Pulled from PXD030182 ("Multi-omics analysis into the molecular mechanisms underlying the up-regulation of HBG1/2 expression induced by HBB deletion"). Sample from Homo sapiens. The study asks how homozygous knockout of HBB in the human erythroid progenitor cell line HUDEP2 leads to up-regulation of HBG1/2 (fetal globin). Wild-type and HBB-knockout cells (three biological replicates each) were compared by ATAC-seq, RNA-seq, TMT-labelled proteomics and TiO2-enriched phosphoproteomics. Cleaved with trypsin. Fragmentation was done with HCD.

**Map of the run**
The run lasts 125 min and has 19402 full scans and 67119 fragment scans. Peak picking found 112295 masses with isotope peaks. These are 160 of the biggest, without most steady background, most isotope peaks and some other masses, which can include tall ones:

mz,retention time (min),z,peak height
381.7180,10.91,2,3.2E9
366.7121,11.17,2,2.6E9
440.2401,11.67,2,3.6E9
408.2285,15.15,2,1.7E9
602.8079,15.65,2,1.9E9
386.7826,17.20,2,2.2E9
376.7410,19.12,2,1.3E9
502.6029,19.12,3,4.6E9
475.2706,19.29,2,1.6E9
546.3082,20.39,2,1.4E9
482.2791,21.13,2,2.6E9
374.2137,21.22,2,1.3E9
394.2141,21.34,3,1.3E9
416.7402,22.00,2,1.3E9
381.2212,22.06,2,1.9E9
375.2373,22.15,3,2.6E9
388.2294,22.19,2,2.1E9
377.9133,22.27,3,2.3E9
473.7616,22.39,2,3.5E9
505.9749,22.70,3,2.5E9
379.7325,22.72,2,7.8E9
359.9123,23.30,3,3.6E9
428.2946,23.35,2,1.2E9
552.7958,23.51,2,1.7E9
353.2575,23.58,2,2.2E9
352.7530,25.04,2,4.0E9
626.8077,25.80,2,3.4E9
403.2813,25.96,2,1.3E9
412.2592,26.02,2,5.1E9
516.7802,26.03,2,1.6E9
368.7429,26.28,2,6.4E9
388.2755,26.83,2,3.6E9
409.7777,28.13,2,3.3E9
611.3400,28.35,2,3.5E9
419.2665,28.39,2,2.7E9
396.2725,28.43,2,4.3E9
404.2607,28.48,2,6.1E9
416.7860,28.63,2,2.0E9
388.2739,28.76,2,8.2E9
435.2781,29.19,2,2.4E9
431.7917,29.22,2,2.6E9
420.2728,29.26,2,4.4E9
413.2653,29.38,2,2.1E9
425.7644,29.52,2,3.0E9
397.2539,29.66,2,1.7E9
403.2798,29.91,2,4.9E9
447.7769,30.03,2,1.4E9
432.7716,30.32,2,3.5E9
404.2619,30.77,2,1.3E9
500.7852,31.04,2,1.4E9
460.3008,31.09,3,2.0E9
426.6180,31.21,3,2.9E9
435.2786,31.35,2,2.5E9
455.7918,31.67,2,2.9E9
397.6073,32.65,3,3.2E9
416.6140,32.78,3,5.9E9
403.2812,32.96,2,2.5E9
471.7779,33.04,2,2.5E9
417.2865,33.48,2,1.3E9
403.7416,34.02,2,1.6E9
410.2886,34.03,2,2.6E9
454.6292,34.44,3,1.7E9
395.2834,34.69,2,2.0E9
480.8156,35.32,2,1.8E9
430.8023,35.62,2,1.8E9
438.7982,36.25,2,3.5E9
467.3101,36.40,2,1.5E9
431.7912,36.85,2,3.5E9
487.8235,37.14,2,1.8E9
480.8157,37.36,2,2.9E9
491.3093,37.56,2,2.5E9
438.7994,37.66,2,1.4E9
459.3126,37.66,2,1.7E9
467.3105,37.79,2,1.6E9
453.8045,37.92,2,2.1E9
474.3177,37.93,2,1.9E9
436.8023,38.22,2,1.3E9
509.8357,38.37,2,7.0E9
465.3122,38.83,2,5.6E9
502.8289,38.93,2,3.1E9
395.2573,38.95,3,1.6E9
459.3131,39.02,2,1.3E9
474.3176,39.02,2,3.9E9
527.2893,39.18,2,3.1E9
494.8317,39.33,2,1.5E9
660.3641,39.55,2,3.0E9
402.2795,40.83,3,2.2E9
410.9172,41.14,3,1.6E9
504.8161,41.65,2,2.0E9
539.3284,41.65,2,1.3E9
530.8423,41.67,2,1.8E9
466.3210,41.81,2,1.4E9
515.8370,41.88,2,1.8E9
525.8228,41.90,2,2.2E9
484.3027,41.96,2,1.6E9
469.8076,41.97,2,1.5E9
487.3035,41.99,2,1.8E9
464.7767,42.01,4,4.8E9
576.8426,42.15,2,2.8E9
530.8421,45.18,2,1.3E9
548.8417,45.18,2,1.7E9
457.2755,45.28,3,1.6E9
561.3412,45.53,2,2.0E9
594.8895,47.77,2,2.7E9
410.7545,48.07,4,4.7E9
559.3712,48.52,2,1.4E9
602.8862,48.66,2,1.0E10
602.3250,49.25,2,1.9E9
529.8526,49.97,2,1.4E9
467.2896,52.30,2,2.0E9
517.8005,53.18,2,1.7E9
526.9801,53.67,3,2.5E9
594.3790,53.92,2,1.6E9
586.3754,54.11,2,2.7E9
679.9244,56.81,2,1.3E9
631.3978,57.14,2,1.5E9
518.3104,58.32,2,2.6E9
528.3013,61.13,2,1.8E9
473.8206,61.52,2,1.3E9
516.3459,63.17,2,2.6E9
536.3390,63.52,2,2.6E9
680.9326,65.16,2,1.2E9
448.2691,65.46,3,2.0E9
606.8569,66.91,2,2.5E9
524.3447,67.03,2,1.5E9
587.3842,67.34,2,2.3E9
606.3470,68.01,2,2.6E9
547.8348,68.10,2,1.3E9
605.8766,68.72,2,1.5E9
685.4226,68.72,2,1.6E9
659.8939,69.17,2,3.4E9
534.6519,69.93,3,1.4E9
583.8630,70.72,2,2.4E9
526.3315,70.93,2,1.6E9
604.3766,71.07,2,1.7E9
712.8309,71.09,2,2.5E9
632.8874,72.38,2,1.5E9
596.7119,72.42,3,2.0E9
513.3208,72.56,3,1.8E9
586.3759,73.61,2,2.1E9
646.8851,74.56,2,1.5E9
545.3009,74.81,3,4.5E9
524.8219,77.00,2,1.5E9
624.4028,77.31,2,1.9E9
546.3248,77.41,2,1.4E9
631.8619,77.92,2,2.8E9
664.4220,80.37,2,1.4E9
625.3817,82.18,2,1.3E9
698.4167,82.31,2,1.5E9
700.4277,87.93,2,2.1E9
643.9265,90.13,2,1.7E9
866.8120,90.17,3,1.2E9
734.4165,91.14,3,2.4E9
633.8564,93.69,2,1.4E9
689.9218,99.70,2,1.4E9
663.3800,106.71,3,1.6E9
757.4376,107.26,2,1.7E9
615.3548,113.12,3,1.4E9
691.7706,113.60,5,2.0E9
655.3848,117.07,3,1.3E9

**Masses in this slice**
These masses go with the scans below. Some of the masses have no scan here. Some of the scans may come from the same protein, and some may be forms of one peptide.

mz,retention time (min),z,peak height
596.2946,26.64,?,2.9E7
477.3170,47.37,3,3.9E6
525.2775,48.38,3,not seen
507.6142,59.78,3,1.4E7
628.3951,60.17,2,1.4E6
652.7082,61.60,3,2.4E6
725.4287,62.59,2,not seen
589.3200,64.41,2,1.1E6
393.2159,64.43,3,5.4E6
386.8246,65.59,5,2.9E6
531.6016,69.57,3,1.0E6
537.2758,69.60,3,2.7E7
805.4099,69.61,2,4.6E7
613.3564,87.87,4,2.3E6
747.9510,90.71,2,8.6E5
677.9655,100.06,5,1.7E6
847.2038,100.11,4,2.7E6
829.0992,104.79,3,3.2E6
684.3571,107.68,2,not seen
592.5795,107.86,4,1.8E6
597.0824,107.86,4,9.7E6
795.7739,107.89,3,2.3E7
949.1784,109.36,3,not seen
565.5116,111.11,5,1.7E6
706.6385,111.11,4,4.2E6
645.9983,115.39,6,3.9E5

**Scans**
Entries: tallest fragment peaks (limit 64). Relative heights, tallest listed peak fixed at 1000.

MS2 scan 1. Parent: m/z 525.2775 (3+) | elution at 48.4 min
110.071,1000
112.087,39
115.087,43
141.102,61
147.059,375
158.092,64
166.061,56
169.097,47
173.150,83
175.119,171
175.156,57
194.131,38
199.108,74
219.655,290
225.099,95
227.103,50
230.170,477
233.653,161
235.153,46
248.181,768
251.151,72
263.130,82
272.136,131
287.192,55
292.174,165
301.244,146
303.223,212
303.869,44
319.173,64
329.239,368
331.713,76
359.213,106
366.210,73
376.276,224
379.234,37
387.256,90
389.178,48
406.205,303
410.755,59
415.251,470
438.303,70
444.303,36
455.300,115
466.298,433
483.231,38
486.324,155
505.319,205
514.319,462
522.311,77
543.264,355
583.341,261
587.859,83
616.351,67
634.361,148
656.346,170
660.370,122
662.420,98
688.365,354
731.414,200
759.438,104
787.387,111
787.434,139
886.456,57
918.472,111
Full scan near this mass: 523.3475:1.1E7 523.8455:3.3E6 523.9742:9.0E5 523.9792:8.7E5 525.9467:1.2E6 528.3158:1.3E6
Sequence: [+229.1629]-GQVC[+71.0371]VMIHSGSR
Assignment confidence: 90%
Runners-up: n/a
Protein: RNA-splicing ligase RtcB homolog (RTCB, Q9Y3I0)
Explained peaks:
| m/z | ion |
|---|---|
| 110.071 | imm. H |
| 230.170 | tag ion |
| 415.251 | b2 |
| 514.319 | b3 |
| 543.264 | y5 |
| 688.365 | b4 |
| 406.205 | y4 |
| 175.119 | y1 |
| 656.346 | y6 |
| 486.324 | a3 |
| 787.434 | b5 |
| 272.136 | y5++ |
| 660.370 | a4 |
| 787.387 | y7 |
| 918.472 | b6 |
| 759.438 | a5 |
| 225.099 | int. HS |
| 387.256 | a2 |
| 263.130 | y5-H2O++ |
| 251.151 | int. IH |
| 158.092 | y1-NH3 |
| 319.173 | y3 |
| 886.456 | y8 |
| 287.192 | b1 |
| 389.178 | y4-NH3 |
| 112.087 | imm. R-NH3 |

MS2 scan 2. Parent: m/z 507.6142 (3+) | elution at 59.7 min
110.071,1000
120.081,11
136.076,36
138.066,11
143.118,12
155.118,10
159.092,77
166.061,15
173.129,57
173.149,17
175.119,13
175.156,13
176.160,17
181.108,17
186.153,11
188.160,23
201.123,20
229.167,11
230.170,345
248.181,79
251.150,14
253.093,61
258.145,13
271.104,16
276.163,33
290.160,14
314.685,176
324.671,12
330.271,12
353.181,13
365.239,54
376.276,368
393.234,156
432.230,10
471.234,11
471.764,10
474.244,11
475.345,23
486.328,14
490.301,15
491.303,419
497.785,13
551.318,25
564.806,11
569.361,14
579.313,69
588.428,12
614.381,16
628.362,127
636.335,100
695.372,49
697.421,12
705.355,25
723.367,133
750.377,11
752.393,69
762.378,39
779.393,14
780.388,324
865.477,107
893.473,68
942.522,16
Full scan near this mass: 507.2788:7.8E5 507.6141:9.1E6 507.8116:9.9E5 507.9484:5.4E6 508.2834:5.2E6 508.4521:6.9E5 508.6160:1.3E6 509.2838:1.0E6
Sequence: (tmt)-YWGSGLHDK(tmt)
Assignment confidence: 99%
Runners-up: n/a
Protein: Serine/threonine-protein kinase VRK1 (VRK1, Q99986)
Explained peaks:
| m/z | ion |
|---|---|
| 110.071 | imm. H |
| 491.303 | y2 |
| 376.276 | y1 |
| 230.170 | tag ion |
| 780.388 | b5 |
| 314.685 | y3++ |
| 393.234 | b1 |
| 723.367 | b4 |
| 628.362 | y3 |
| 865.477 | a6 |
| 636.335 | b3 |
| 159.092 | imm. W |
| 579.313 | b2 |
| 752.393 | a5 |
| 893.473 | b6 |
| 253.093 | int. HD |
| 365.239 | a1 |
| 695.372 | a4 |
| 762.378 | b5-H2O |
| 136.076 | imm. Y |
| 551.318 | a2 |
| 705.355 | b4-H2O |
| 942.522 | y7 |
| 251.150 | int. LH |
| 258.145 | int. SGL |
| 564.806 | y8++ |
| 471.764 | y7++ |

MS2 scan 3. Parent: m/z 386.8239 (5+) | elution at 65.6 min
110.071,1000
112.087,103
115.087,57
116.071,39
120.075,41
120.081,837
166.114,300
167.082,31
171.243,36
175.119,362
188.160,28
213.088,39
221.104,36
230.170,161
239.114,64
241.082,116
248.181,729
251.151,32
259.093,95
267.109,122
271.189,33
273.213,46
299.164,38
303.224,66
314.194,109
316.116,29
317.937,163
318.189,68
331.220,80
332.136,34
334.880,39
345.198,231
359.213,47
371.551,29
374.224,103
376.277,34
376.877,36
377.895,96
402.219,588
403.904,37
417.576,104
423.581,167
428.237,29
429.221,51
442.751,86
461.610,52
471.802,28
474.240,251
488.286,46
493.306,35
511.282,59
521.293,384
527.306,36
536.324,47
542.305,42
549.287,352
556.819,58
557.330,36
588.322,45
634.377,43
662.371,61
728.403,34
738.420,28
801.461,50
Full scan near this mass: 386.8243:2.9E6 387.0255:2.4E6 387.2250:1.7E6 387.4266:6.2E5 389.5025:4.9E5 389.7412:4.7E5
Sequence: unknown

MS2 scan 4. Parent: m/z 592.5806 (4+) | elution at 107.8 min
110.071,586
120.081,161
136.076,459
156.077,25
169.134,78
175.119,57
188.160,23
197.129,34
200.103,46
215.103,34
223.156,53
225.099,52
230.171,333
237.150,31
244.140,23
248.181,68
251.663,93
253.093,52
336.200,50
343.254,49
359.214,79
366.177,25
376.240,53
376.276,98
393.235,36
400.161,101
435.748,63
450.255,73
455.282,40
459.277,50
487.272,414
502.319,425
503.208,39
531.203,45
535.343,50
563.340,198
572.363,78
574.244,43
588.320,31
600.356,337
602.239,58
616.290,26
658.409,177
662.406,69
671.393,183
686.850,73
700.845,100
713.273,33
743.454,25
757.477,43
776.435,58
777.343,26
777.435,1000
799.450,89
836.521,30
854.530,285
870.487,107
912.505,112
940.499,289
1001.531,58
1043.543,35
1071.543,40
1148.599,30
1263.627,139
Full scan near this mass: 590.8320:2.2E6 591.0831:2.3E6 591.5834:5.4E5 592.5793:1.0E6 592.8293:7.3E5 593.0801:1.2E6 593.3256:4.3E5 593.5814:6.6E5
Sequence: (tmt)-EQLAQAMFDHIPVGVGS(-h2o)K(tmt)
Assignment confidence: 90%
Runners-up: n/a
Protein: RNA-splicing ligase RtcB homolog (RTCB, Q9Y3I0)
Explained peaks:
| m/z | ion |
|---|---|
| 110.071 | imm. H |
| 502.319 | y3 |
| 487.272 | b2 |
| 600.356 | b3 |
| 230.171 | tag ion |
| 854.530 | y7 |
| 671.393 | b4 |
| 658.409 | y5 |
| 120.081 | imm. F |
| 1263.627 | b9 |
| 870.487 | b6 |
| 400.161 | int. FDH |
| 700.845 | b10++ |
| 376.276 | y1 |
| 251.663 | y3++ |
| 799.450 | b5 |
| 359.214 | b1 |
| 572.363 | a3 |
| 169.134 | int. PV-CO |
| 1001.531 | b7 |
| 225.099 | int. DH-CO |
| 253.093 | int. DH |
| 459.277 | a2 |
| 200.103 | int. AQ |
| 531.203 | int. MFDH |
| 757.477 | y6 |
| 197.129 | int. PV |
| 588.320 | precursor-NH3++++ |
| 1148.599 | b8 |
| 836.521 | y7-H2O |
| 366.177 | int. DHI |

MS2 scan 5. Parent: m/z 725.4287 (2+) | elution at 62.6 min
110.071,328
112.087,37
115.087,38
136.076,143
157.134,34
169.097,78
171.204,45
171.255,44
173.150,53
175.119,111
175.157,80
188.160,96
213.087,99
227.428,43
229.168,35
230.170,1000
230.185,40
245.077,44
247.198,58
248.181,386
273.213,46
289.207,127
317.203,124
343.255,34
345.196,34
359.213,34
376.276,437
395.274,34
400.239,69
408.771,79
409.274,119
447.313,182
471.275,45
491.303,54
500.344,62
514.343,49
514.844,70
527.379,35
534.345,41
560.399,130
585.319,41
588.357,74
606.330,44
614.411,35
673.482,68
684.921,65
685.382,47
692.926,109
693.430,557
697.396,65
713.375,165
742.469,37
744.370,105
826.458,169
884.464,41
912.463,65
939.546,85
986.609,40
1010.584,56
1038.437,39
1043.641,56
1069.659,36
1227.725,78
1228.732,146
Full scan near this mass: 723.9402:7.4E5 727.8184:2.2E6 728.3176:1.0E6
Sequence: (tmt)-SM(ox)ANQLLAK(tmt)
Assignment confidence: 99%
Runners-up: n/a
Protein: [F-actin]-monooxygenase MICAL2 (MICAL2, O94851)
Explained peaks:
| m/z | ion |
|---|---|
| 230.170 | tag ion |
| 693.430 | precursor-CH4SO++ |
| 376.276 | y1 |
| 447.313 | y2 |
| 826.458 | b6-CH4SO |
| 713.375 | b5-CH4SO |
| 560.399 | y3 |
| 289.207 | a1 |
| 317.203 | b1 |
| 939.546 | b7-CH4SO |
| 400.239 | b2-CH4SO |
| 673.482 | y4 |
| 1010.584 | b8-CH4SO |
| 471.275 | b3-CH4SO |
| 585.319 | b4-CH4SO |
| 1069.659 | y8-CH4SO |
Likely also present: (tmt)-LALSQNQQSSGAAGPTGK(tmt)/3 at m/z 725.07, with b3 527.379, y3 534.345, b4 614.411, b5 742.469

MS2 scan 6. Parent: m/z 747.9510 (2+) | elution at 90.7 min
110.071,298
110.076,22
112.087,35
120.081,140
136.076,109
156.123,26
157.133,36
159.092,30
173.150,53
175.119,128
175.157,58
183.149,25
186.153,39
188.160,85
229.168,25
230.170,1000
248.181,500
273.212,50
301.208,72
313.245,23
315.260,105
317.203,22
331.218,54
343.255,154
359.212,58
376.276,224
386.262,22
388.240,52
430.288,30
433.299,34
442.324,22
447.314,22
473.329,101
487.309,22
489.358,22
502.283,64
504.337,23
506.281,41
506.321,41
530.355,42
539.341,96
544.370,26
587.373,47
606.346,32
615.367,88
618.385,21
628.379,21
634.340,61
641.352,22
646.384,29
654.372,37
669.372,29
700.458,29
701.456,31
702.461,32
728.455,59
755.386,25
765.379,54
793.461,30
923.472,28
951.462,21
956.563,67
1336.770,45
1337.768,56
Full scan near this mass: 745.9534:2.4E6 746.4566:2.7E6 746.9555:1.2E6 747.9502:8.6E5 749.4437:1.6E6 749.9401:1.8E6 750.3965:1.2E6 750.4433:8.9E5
Sequence: (tmt)-ASNLLLN(deam)YK(tmt)
Assignment confidence: 99%
Runners-up: n/a
Protein: Serine/threonine-protein kinase VRK1 (VRK1, Q99986)
Explained peaks:
| m/z | ion |
|---|---|
| 230.170 | tag ion |
| 376.276 | y1 |
| 136.076 | imm. Y |
| 539.341 | y2 |
| 615.367 | b4 |
| 301.208 | b1 |
| 956.563 | b7 |
| 502.283 | b3 |
| 728.455 | b5 |
| 388.240 | b2 |
| 273.212 | a1 |
| 587.373 | a4 |
| 654.372 | y3 |
| 700.458 | a5 |

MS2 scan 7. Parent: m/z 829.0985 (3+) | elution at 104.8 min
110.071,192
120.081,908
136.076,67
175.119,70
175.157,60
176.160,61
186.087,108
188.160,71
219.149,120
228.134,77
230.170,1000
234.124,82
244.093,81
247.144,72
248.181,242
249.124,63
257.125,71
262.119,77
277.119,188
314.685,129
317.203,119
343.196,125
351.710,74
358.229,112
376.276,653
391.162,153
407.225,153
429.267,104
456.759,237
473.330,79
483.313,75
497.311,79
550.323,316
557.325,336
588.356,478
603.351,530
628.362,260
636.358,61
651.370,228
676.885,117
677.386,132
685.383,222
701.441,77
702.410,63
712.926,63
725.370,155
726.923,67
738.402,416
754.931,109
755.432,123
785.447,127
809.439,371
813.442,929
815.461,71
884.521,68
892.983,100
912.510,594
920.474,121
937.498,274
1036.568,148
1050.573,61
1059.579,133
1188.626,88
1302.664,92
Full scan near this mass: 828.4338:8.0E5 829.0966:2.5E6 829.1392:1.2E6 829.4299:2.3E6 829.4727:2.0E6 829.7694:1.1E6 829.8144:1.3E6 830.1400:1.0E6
Sequence: [+229.1629]-QAQAGQVFENFVQASTC[+71.0371]K[+229.1629]
Assignment confidence: 90%
Runners-up: n/a
Protein: [F-actin]-monooxygenase MICAL2 (MICAL2, O94851)
Explained peaks:
| m/z | ion |
|---|---|
| 230.170 | tag ion |
| 813.442 | b6 |
| 120.081 | imm. F |
| 376.276 | y1 |
| 912.510 | b7 |
| 738.402 | y4 |
| 809.439 | y5 |
| 557.325 | b3 |
| 550.323 | y2 |
| 937.498 | y6 |
| 628.362 | b4 |
| 651.370 | y3 |
| 685.383 | b5 |
| 277.119 | int. FE |
| 391.162 | int. FEN |
| 1036.568 | y7 |
| 1059.579 | b8 |
| 785.447 | a6 |
| 920.474 | y6-NH3 |
| 219.149 | int. VF-CO |
| 358.229 | b1 |
| 186.087 | int. GQ |
| 429.267 | b2 |
| 1302.664 | b10 |
| 1188.626 | b9 |
| 234.124 | int. NF-CO |
| 244.093 | int. EN |
| 228.134 | int. QV |
| 262.119 | int. NF |
| 247.144 | int. VF |
| 257.125 | int. QAG |
| 884.521 | a7 |
| 249.124 | int. FE-CO |

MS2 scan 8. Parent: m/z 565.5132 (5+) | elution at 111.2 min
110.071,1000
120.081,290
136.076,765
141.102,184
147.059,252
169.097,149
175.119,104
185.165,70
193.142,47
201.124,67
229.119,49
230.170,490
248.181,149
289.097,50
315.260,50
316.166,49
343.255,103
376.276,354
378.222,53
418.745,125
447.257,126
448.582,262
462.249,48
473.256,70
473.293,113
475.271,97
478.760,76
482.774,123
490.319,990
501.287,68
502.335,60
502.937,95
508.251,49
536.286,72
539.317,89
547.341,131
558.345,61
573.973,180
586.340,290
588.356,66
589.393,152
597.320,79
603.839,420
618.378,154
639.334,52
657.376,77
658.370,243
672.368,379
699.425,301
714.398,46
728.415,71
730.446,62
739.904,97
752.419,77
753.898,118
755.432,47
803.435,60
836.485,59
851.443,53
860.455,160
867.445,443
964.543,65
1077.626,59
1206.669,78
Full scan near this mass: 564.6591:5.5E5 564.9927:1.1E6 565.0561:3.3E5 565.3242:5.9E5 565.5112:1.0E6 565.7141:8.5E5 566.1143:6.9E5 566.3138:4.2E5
Sequence: [+229.1629]-ENLLHGALEHYVNC[+71.0371]LDLVNK[+229.1629]
Assignment confidence: 90%
Runners-up: n/a
Protein: DNA polymerase subunit gamma-2 (POLG2, Q9UHN1)
Explained peaks:
| m/z | ion |
|---|---|
| 110.071 | imm. H |
| 490.319 | y2 |
| 136.076 | imm. Y |
| 230.170 | tag ion |
| 603.839 | b9++ |
| 672.368 | b10++ |
| 376.276 | y1 |
| 699.425 | b4 |
| 586.340 | b3 |
| 448.582 | b10+++ |
| 573.973 | b13+++ |
| 860.455 | b13++ |
| 589.393 | y3 |
| 447.257 | b6++ |
| 418.745 | b5++ |
| 482.774 | b7++ |
| 753.898 | b11++ |
| 473.293 | y2-NH3 |
| 502.937 | b11+++ |
| 539.317 | b8++ |
| 1206.669 | b9 |
| 473.256 | b2 |
| 201.124 | int. LD-CO |
| 964.543 | b7 |
| 558.345 | a3 |
| 803.435 | b12++ |
| 1077.626 | b8 |
| 836.485 | b5 |
| 851.443 | b13-H2O++ |
| 289.097 | int. NC[+71.0371] |
| 229.119 | int. LD |

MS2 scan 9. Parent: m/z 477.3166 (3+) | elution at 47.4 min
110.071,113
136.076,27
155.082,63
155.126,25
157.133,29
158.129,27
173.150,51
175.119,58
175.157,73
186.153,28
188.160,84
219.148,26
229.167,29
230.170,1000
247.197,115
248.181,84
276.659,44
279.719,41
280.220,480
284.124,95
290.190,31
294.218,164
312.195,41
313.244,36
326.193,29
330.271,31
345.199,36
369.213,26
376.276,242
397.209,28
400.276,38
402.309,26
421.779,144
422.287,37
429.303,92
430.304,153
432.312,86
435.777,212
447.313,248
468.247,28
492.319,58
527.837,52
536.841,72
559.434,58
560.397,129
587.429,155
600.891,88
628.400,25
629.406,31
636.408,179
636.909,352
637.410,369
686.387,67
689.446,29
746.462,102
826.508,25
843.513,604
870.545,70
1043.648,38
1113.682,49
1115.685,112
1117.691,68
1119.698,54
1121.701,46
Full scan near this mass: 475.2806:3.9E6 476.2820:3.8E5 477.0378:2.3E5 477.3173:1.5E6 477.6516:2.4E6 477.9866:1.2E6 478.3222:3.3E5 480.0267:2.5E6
Sequence: (tmt)-K(tmt)PGEIAK(tmt)
Assignment confidence: 99%
Runners-up: n/a
Protein: Serine/threonine-protein kinase VRK1 (VRK1, Q99986)
Explained peaks:
| m/z | ion |
|---|---|
| 230.170 | tag ion |
| 843.513 | y6 |
| 447.313 | y2 |
| 376.276 | y1 |
| 435.777 | b4++ |
| 294.218 | b1++ |
| 587.429 | b1 |
| 560.397 | y3 |
| 746.462 | y5 |
| 284.124 | int. PGE |
| 429.303 | y2-H2O |
| 870.545 | b4 |
| 492.319 | b5++ |
| 559.434 | a1 |
| 527.837 | b6++ |
| 689.446 | y4 |
| 397.209 | int. PGEI |
| 468.247 | int. PGEIA |

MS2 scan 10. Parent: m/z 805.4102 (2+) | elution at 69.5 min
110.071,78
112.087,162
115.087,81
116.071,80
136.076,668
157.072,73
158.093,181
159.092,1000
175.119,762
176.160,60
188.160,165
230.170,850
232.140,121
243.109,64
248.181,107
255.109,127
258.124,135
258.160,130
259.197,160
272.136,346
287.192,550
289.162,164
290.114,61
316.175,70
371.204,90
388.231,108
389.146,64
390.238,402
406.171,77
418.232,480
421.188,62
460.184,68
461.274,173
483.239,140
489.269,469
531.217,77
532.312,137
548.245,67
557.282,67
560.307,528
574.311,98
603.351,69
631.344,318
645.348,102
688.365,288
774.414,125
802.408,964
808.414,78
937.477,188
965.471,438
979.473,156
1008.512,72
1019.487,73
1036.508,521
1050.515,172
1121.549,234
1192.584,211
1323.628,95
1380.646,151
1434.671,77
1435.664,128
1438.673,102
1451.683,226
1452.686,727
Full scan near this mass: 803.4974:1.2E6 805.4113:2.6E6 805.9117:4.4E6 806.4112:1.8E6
Sequence: (tmt)-GMAAAGNYAWVNR
Assignment confidence: 99%
Runners-up: n/a
Protein: RNA-splicing ligase RtcB homolog (RTCB, Q9Y3I0)
Explained peaks:
| m/z | ion |
|---|---|
| 159.092 | imm. W |
| 802.408 | b7 |
| 230.170 | tag ion |
| 175.119 | y1 |
| 136.076 | imm. Y |
| 287.192 | b1 |
| 560.307 | b4 |
| 1036.508 | b9 |
| 418.232 | b2 |
| 489.269 | b3 |
| 965.471 | b8 |
| 390.238 | a2 |
| 272.136 | y2-NH3 |
| 631.344 | b5 |
| 688.365 | b6 |
| 1121.549 | y10 |
| 1192.584 | y11 |
| 937.477 | a8 |
| 158.093 | y1-NH3 |
| 461.274 | a3 |
| 1050.515 | y9 |
| 289.162 | y2 |
| 112.087 | imm. R-NH3 |
| 259.197 | a1 |
| 979.473 | y8 |
| 532.312 | a4 |
| 258.124 | int. AW |
| 774.414 | a7 |
| 388.231 | y3 |
| 645.348 | y5 |
| 574.311 | y4 |
| 1323.628 | y12 |
| 371.204 | y3-NH3 |
| 808.414 | y6 |
| 406.171 | int. AGNY |
| 1019.487 | b9-NH3 |
| 1008.512 | a9 |
| 603.351 | a5 |
| 557.282 | y4-NH3 |
| 243.109 | int. AGN |
| 421.188 | int. YAW |

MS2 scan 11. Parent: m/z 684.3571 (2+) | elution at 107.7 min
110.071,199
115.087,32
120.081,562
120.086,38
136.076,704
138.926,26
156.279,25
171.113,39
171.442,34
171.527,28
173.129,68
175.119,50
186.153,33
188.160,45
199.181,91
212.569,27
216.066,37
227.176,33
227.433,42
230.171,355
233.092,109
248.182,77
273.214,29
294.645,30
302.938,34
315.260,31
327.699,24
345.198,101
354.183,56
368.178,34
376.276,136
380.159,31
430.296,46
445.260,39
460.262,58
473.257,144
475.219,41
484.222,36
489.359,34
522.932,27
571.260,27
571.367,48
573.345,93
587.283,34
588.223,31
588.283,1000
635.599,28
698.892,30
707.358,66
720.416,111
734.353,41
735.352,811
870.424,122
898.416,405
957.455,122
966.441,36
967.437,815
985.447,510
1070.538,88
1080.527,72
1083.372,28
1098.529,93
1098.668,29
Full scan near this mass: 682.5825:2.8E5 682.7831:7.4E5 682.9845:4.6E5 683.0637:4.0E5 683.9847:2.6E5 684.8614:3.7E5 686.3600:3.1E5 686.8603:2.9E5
Sequence: not identified

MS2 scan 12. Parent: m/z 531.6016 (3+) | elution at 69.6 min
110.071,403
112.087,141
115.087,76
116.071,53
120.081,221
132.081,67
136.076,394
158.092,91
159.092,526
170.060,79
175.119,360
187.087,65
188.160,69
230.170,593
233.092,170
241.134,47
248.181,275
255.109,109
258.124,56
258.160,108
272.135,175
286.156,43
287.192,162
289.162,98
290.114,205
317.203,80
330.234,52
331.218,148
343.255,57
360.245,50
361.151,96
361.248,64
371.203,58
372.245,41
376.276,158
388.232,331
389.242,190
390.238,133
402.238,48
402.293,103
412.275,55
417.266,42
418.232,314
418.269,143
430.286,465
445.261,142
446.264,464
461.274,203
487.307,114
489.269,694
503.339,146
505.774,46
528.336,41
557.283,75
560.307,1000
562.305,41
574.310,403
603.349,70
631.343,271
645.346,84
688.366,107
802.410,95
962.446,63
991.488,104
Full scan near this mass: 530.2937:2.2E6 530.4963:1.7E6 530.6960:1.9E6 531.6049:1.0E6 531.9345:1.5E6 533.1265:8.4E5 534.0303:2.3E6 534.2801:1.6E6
Sequence: none found

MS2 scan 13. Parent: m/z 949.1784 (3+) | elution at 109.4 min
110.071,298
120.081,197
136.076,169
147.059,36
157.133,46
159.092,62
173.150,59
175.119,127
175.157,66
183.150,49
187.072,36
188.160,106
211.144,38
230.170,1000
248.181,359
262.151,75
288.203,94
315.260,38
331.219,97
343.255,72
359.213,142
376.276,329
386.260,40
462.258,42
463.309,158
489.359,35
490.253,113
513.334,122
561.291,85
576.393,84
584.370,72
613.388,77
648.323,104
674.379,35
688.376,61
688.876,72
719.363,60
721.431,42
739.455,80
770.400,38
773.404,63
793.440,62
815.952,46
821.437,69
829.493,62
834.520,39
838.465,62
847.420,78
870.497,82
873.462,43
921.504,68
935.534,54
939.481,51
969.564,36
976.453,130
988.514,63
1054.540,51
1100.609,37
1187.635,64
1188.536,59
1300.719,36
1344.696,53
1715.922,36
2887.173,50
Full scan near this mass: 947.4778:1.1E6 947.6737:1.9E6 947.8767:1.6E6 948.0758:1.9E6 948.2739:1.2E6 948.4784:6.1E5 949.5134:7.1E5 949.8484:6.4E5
Sequence: (tmt)-EMASAQEPDK(tmt)LSMVMYLSK(tmt)
Assignment confidence: 99%
Runners-up: n/a
Protein: [F-actin]-monooxygenase MICAL2 (MICAL2, O94851)
Explained peaks:
| m/z | ion |
|---|---|
| 230.170 | tag ion |
| 376.276 | y1 |
| 136.076 | imm. Y |
| 463.309 | y2 |
| 359.213 | b1 |
| 976.453 | b7 |
| 490.253 | b2 |
| 648.323 | b4 |
| 331.219 | a1 |
| 561.291 | b3 |
| 576.393 | y3 |
| 870.497 | y5 |
| 739.455 | y4 |
| 847.420 | b6 |
| 821.437 | b11-NH3++ |
| 1187.635 | y8 |
| 988.514 | b14++ |
| 773.404 | b10++ |
| 829.493 | y10++ |
| 719.363 | b5 |
| 1188.536 | b9 |
| 935.534 | y12++ |
| 873.462 | b12++ |
| 462.258 | a2 |
| 1100.609 | y7 |
| 969.564 | y6 |
| 1300.719 | y9 |

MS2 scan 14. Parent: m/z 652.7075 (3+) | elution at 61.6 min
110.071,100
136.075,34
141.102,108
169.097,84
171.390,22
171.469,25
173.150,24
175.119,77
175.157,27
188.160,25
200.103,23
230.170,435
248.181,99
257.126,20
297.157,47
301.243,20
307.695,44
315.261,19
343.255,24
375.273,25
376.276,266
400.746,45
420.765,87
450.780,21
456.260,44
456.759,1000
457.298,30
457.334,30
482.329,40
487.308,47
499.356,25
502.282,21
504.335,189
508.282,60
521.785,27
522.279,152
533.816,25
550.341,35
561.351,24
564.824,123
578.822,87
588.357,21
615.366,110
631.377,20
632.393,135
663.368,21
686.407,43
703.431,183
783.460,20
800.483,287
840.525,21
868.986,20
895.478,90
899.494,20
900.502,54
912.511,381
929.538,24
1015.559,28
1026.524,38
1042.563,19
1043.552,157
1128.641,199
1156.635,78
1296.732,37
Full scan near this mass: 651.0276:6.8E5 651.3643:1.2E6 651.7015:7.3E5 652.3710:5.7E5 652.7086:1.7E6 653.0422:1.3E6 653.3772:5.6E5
Sequence: (tmt)-LRPGGSDMLPAQQK(tmt)
Assignment confidence: 99%
Runners-up: n/a
Protein: B-cell CLL/lymphoma 9 protein (BCL9, O00512)
Explained peaks:
| m/z | ion |
|---|---|
| 456.759 | b7++ |
| 230.170 | tag ion |
| 912.511 | b7 |
| 800.483 | y5 |
| 376.276 | y1 |
| 1128.641 | a9 |
| 504.335 | y2 |
| 703.431 | y4 |
| 1043.552 | b8 |
| 522.279 | b8++ |
| 632.393 | y3 |
| 615.366 | y3-NH3 |
| 141.102 | int. PA-CO |
| 895.478 | b7-NH3 |
| 578.822 | b9++ |
| 169.097 | int. PA |
| 1156.635 | b9 |
| 297.157 | int. PAQ |
| 487.308 | y2-NH3 |
| 400.746 | y5++ |
| 686.407 | y4-NH3 |
| 482.329 | b2-NH3 |
| 1026.524 | b8-NH3 |
| 1015.559 | a8 |
| 499.356 | b2 |
| 343.255 | b1 |
| 200.103 | int. AQ |
| 257.126 | int. QQ |
| 783.460 | y5-NH3 |
| 315.261 | a1 |

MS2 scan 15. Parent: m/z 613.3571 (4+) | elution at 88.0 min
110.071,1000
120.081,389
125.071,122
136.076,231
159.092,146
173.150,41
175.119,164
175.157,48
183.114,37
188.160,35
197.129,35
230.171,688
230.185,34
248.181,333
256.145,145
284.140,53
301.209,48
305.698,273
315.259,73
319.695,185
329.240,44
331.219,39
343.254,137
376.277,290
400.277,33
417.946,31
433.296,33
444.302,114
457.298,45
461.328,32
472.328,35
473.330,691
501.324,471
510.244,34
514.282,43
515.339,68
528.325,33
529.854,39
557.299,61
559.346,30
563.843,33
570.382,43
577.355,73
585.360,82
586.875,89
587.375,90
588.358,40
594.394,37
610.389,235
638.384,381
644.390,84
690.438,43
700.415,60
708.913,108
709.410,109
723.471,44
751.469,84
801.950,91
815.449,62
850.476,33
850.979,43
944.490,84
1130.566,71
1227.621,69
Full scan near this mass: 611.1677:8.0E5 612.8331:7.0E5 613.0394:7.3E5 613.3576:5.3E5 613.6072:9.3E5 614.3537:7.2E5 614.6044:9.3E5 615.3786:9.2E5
Sequence: (tmt)-LTGHLPWEDNLK(tmt)DPK(tmt)
Assignment confidence: 99%
Runners-up: n/a
Protein: Serine/threonine-protein kinase VRK1 (VRK1, Q99986)
Explained peaks:
| m/z | ion |
|---|---|
| 110.071 | imm. H |
| 473.330 | y2 |
| 230.171 | tag ion |
| 501.324 | b3 |
| 638.384 | b4 |
| 376.277 | y1 |
| 610.389 | a4 |
| 319.695 | b4++ |
| 159.092 | imm. W |
| 256.145 | int. PW-CO |
| 343.254 | b1 |
| 444.302 | b2 |
| 709.410 | y8++ isotope |
| 708.913 | y8++ |
| 801.950 | y9++ |
| 587.375 | y6++ isotope |
| 586.875 | y6++ |
| 751.469 | b5 |
| 644.390 | y7++ |
| 315.259 | a1 |
| 284.140 | int. PW |
| 723.471 | a5 |
| 850.979 | y10++ isotope |
| 588.358 | y3 |
| 529.854 | y5++ |
| 850.476 | y10++ |

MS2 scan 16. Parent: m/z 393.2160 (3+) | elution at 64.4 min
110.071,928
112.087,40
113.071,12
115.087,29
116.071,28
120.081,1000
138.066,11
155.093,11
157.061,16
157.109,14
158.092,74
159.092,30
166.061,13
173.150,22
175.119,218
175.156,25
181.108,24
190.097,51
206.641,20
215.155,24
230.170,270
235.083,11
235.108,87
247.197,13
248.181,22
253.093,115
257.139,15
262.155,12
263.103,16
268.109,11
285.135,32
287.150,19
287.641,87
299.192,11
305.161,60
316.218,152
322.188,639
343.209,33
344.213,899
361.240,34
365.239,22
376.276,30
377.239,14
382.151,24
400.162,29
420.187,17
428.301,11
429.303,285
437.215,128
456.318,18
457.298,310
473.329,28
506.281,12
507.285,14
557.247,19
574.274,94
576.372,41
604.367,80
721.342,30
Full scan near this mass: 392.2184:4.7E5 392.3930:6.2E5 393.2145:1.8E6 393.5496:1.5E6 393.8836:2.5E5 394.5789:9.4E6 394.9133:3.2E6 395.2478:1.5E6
Sequence: (tmt)-NIFHDFR
Assignment confidence: 99%
Runners-up: n/a
Protein: Solute carrier family 26 member 6 (SLC26A6, Q9BXS9)
Explained peaks:
| m/z | ion |
|---|---|
| 120.081 | imm. F |
| 110.071 | imm. H |
| 344.213 | b1 |
| 322.188 | y2 |
| 457.298 | b2 |
| 429.303 | a2 |
| 230.170 | tag ion |
| 175.119 | y1 |
| 316.218 | a1 |
| 437.215 | y3 |
| 253.093 | int. HD |
| 574.274 | y4 |
| 235.108 | int. DF-CO |
| 287.641 | y4++ |
| 604.367 | b3 |
| 158.092 | y1-NH3 |
| 305.161 | y2-NH3 |
| 576.372 | a3 |
| 112.087 | imm. R-NH3 |
| 285.135 | int. FH |
| 721.342 | y5 |
| 400.162 | int. FHD |
| 557.247 | y4-NH3 |
| 420.187 | y3-NH3 |
| 263.103 | int. DF |
| 257.139 | int. FH-CO |
| 157.109 | y1-H2O |

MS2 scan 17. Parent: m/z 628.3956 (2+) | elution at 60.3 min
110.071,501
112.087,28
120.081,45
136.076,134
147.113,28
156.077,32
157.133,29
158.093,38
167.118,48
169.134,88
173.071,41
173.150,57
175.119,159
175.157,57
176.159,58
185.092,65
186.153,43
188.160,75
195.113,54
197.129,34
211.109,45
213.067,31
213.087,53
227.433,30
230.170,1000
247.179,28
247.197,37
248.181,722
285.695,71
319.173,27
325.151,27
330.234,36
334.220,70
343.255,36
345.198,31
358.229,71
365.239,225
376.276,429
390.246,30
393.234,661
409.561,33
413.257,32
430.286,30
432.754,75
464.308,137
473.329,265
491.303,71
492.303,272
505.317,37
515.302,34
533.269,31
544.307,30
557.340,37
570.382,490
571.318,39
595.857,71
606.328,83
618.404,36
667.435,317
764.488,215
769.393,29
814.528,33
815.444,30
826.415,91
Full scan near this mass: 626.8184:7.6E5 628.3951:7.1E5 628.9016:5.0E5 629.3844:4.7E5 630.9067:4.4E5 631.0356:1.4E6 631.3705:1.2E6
Sequence: (tmt)-YVPPPPK(tmt)
Assignment confidence: 99%
Runners-up: n/a
Protein: Transmembrane protein 185B (TMEM185B, Q9H7F4)
Explained peaks:
| m/z | ion |
|---|---|
| 230.170 | tag ion |
| 393.234 | b1 |
| 570.382 | y3 |
| 376.276 | y1 |
| 667.435 | y4 |
| 492.303 | b2 |
| 473.329 | y2 |
| 365.239 | a1 |
| 764.488 | y5 |
| 464.308 | a2 |
| 136.076 | imm. Y |
| 169.134 | int. VP-CO |
| 334.220 | y4++ |
| 195.113 | int. PP |
| 167.118 | int. PP-CO |
| 197.129 | int. VP |

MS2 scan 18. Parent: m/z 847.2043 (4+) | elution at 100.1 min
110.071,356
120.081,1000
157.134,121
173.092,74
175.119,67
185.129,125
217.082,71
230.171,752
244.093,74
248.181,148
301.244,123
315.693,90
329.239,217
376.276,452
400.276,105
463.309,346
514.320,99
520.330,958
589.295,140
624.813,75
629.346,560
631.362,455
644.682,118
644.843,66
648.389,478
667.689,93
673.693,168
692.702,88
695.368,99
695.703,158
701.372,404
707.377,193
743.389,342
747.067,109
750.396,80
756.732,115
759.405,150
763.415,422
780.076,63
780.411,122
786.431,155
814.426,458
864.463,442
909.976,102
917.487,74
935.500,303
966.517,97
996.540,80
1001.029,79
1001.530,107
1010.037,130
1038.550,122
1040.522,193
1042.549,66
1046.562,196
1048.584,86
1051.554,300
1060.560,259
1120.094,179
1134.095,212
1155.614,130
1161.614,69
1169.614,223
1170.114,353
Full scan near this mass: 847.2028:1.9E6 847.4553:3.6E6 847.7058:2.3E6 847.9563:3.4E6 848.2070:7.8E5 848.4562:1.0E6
Sequence: (tmt)-VANDNAPEHALRPGFLSTFALATDQGSK(tmt)
Assignment confidence: 99%
Runners-up: n/a
Protein: Ragulator complex protein LAMTOR3 (LAMTOR3, Q9UHA4)
Explained peaks:
| m/z | ion |
|---|---|
| 120.081 | imm. F |
| 520.330 | y3 |
| 230.171 | tag ion |
| 629.346 | b4 |
| 648.389 | y4 |
| 814.426 | b6 |
| 631.362 | y4-NH3 |
| 376.276 | y1 |
| 864.463 | y6 |
| 763.415 | y5 |
| 110.071 | imm. H |
| 1170.114 | b20++ isotope |
| 463.309 | y2 |
| 743.389 | b5 |
| 935.500 | y7 |
| 1051.554 | b18-H2O++ |
| 1060.560 | b18++ |
| 1169.614 | b20++ |
| 329.239 | b1 |
| 1134.095 | b19++ |
| 707.377 | b18+++ |
| 1040.522 | b8 |
| 673.693 | b17+++ |
| 786.431 | a6 |
| 759.405 | b12++ |
| 589.295 | b9++ |
| 1010.037 | b17++ |
| 185.129 | int. AL |
| 301.244 | a1 |
| 780.411 | b20+++ isotope |
| 157.134 | int. AL-CO |
| 644.682 | b16+++ |
| 1001.530 | b17-NH3++ |
| 400.276 | b2 |
| 909.976 | b15++ |
| 514.320 | b3 |
| 966.517 | b16++ |
| 315.693 | y4-H2O++ |
| 1048.584 | y8 |
| 750.396 | b12-H2O++ |
| 1001.029 | b17-H2O++ |
| 624.813 | b10++ |
| 917.487 | y7-H2O |
| 244.093 | int. DQ |
| 173.092 | int. AT |
| 217.082 | int. TD |
| 780.076 | b20+++ |

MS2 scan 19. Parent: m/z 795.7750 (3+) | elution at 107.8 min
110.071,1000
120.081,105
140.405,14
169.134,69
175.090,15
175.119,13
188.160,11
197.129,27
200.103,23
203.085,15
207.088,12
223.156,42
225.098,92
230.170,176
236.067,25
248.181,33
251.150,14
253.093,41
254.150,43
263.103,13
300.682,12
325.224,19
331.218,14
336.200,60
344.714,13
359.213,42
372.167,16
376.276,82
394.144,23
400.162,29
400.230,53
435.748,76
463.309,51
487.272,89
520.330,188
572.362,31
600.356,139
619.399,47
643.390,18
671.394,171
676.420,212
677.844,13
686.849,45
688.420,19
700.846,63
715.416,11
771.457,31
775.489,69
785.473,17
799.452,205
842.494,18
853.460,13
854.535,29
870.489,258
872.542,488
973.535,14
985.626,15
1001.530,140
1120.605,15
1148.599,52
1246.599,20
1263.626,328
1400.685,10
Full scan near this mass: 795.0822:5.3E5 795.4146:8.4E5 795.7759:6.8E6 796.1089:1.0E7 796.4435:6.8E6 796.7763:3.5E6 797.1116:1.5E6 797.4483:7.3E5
Against scan 4, the neutral mass is about 18.01 Da heavier. The peaks in common include that scan's b4, b5, b6, b7, b8, b9, b10++ and y1. Moved by the same mass: that scan's y3 to 520.330, y5 to 676.420, y6 to 775.489, y7 to 872.542.
Sequence: (tmt)-EQLAQAMFDHIPVGVGSK(tmt)
Assignment confidence: 99%
Runners-up: n/a
Protein: RNA-splicing ligase RtcB homolog (RTCB, Q9Y3I0)
Explained peaks:
| m/z | ion |
|---|---|
| 110.071 | imm. H |
| 872.542 | y7 |
| 1263.626 | b9 |
| 870.489 | b6 |
| 676.420 | y5 |
| 799.452 | b5 |
| 520.330 | y3 |
| 230.170 | tag ion |
| 671.394 | b4 |
| 1001.530 | b7 |
| 600.356 | b3 |
| 120.081 | imm. F |
| 225.098 | int. DH-CO |
| 487.272 | b2 |
| 376.276 | y1 |
| 775.489 | y6 |
| 169.134 | int. PV-CO |
| 700.846 | b10++ |
| 1148.599 | b8 |
| 463.309 | y2 |
| 619.399 | y4 |
| 254.150 | int. PVG |
| 223.156 | y2-H2O++ |
| 359.213 | b1 |
| 253.093 | int. DH |
| 572.362 | a3 |
| 771.457 | a5 |
| 854.535 | y7-H2O |
| 400.162 | int. FDH |
| 197.129 | int. PV |
| 200.103 | int. AQ |
| 394.144 | int. MFD |
| 1246.599 | b9-NH3 |
| 842.494 | a6 |
| 985.626 | y8 |
| 203.085 | int. AM |
| 175.090 | int. AM-CO |
| 1120.605 | a8 |
| 973.535 | a7 |
| 251.150 | int. HI |
| 331.218 | a1 |
| 853.460 | b6-NH3 |
| 263.103 | int. FD |
| 1400.685 | b10 |

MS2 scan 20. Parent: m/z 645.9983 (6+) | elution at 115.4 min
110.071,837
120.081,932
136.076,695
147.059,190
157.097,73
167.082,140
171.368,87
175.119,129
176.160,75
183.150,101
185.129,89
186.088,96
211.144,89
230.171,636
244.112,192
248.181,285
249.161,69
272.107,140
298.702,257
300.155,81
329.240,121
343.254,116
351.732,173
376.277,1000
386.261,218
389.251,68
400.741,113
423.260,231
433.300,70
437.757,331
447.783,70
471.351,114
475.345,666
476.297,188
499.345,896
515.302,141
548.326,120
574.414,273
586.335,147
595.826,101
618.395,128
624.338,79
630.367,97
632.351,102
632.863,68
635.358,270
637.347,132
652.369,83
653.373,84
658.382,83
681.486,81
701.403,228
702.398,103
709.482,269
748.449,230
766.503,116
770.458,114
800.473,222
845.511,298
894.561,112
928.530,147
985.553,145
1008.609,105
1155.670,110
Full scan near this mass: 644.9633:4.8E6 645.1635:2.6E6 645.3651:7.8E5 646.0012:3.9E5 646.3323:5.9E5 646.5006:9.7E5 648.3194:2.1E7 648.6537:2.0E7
Sequence: [+229.1629]-VGLPIGQGGFGC[+71.0371]IYLADMNSSESVGSDAPC[+71.0371]VVK[+229.1629]
Assignment confidence: 90%
Runners-up: n/a
Protein: Serine/threonine-protein kinase VRK1 (VRK1, Q99986)
Explained peaks:
| m/z | ion |
|---|---|
| 376.277 | y1 |
| 120.081 | imm. F |
| 499.345 | b3 |
| 136.076 | imm. Y |
| 475.345 | y2 |
| 230.171 | tag ion |
| 845.511 | y5 |
| 574.414 | y3 |
| 709.482 | b5 |
| 423.260 | y5++ |
| 386.261 | b2 |
| 244.112 | int. PC[+71.0371]-CO |
| 272.107 | int. PC[+71.0371] |
| 329.240 | b1 |
| 766.503 | b6 |
| 471.351 | a3 |
| 894.561 | b7 |
| 1155.670 | b10 |
| 1008.609 | b9 |
| 183.150 | int. LP-CO |
| 186.088 | int. GQ |
| 185.129 | int. LA |
| 211.144 | int. LP |
| 681.486 | a5 |
| 300.155 | int. LAD |
| 157.097 | int. VG |
Likely also present: (tmt)-VAETAVQLFISGDK(tmt)/3 at m/z 646.05, with y3 548.326, b4 630.367, y4 635.358, b5 701.403, b6 800.473, b7 928.530

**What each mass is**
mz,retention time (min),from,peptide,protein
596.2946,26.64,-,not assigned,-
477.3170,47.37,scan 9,(tmt)-K(tmt)PGEIAK(tmt),VRK1
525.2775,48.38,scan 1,[+229.1629]-GQVC[+71.0371]VMIHSGSR,RTCB
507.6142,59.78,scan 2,(tmt)-YWGSGLHDK(tmt),VRK1
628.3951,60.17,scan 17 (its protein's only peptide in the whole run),(tmt)-YVPPPPK(tmt),TMEM185B (rests on one peptide)
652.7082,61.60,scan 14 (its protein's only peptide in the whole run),(tmt)-LRPGGSDMLPAQQK(tmt),BCL9 (rests on one peptide)
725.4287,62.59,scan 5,(tmt)-SM(ox)ANQLLAK(tmt),MICAL2
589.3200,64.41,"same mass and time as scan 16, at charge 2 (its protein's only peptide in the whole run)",(tmt)-NIFHDFR,SLC26A6 (rests on one peptide)
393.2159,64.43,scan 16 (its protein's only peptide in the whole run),(tmt)-NIFHDFR,SLC26A6 (rests on one peptide)
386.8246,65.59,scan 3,not assigned,-
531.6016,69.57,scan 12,not assigned,-
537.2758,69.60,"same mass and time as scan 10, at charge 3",(tmt)-GMAAAGNYAWVNR,RTCB
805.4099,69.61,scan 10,(tmt)-GMAAAGNYAWVNR,RTCB
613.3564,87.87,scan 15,(tmt)-LTGHLPWEDNLK(tmt)DPK(tmt),VRK1
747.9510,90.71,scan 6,(tmt)-ASNLLLN(deam)YK(tmt),VRK1
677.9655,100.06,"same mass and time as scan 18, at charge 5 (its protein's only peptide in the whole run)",(tmt)-VANDNAPEHALRPGFLSTFALATDQGSK(tmt),LAMTOR3 (rests on one peptide)
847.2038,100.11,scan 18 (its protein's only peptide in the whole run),(tmt)-VANDNAPEHALRPGFLSTFALATDQGSK(tmt),LAMTOR3 (rests on one peptide)
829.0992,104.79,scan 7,[+229.1629]-QAQAGQVFENFVQASTC[+71.0371]K[+229.1629],MICAL2
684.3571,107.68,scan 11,not assigned,-
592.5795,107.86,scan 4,(tmt)-EQLAQAMFDHIPVGVGS(-h2o)K(tmt),RTCB
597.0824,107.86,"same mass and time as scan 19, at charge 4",(tmt)-EQLAQAMFDHIPVGVGSK(tmt),RTCB
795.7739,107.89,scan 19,(tmt)-EQLAQAMFDHIPVGVGSK(tmt),RTCB
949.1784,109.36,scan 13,(tmt)-EMASAQEPDK(tmt)LSMVMYLSK(tmt),MICAL2
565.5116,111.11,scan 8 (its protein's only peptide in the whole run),[+229.1629]-ENLLHGALEHYVNC[+71.0371]LDLVNK[+229.1629],POLG2 (rests on one peptide)
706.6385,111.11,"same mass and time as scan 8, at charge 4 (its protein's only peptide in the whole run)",[+229.1629]-ENLLHGALEHYVNC[+71.0371]LDLVNK[+229.1629],POLG2 (rests on one peptide)
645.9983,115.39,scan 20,[+229.1629]-VGLPIGQGGFGC[+71.0371]IYLADMNSSESVGSDAPC[+71.0371]VVK[+229.1629],VRK1

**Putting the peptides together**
- Scans 1, 4, 10 and 19: 3 peptides of RNA-splicing ligase RtcB homolog (RTCB, Q9Y3I0). These scans cover residues 141-158, 252-263 and 309-321 of its 505 residues.
- Scans 2, 6, 9, 15 and 20: 5 peptides of Serine/threonine-protein kinase VRK1 (VRK1, Q99986). These scans cover residues 39-71, 113-121, 180-188, 255-269 and 295-301 of its 396 residues.
- Scans 5, 7 and 13: 3 peptides of [F-actin]-monooxygenase MICAL2 (MICAL2, O94851). These scans cover residues 9-26, 598-616 and 717-725 of its 1957 residues.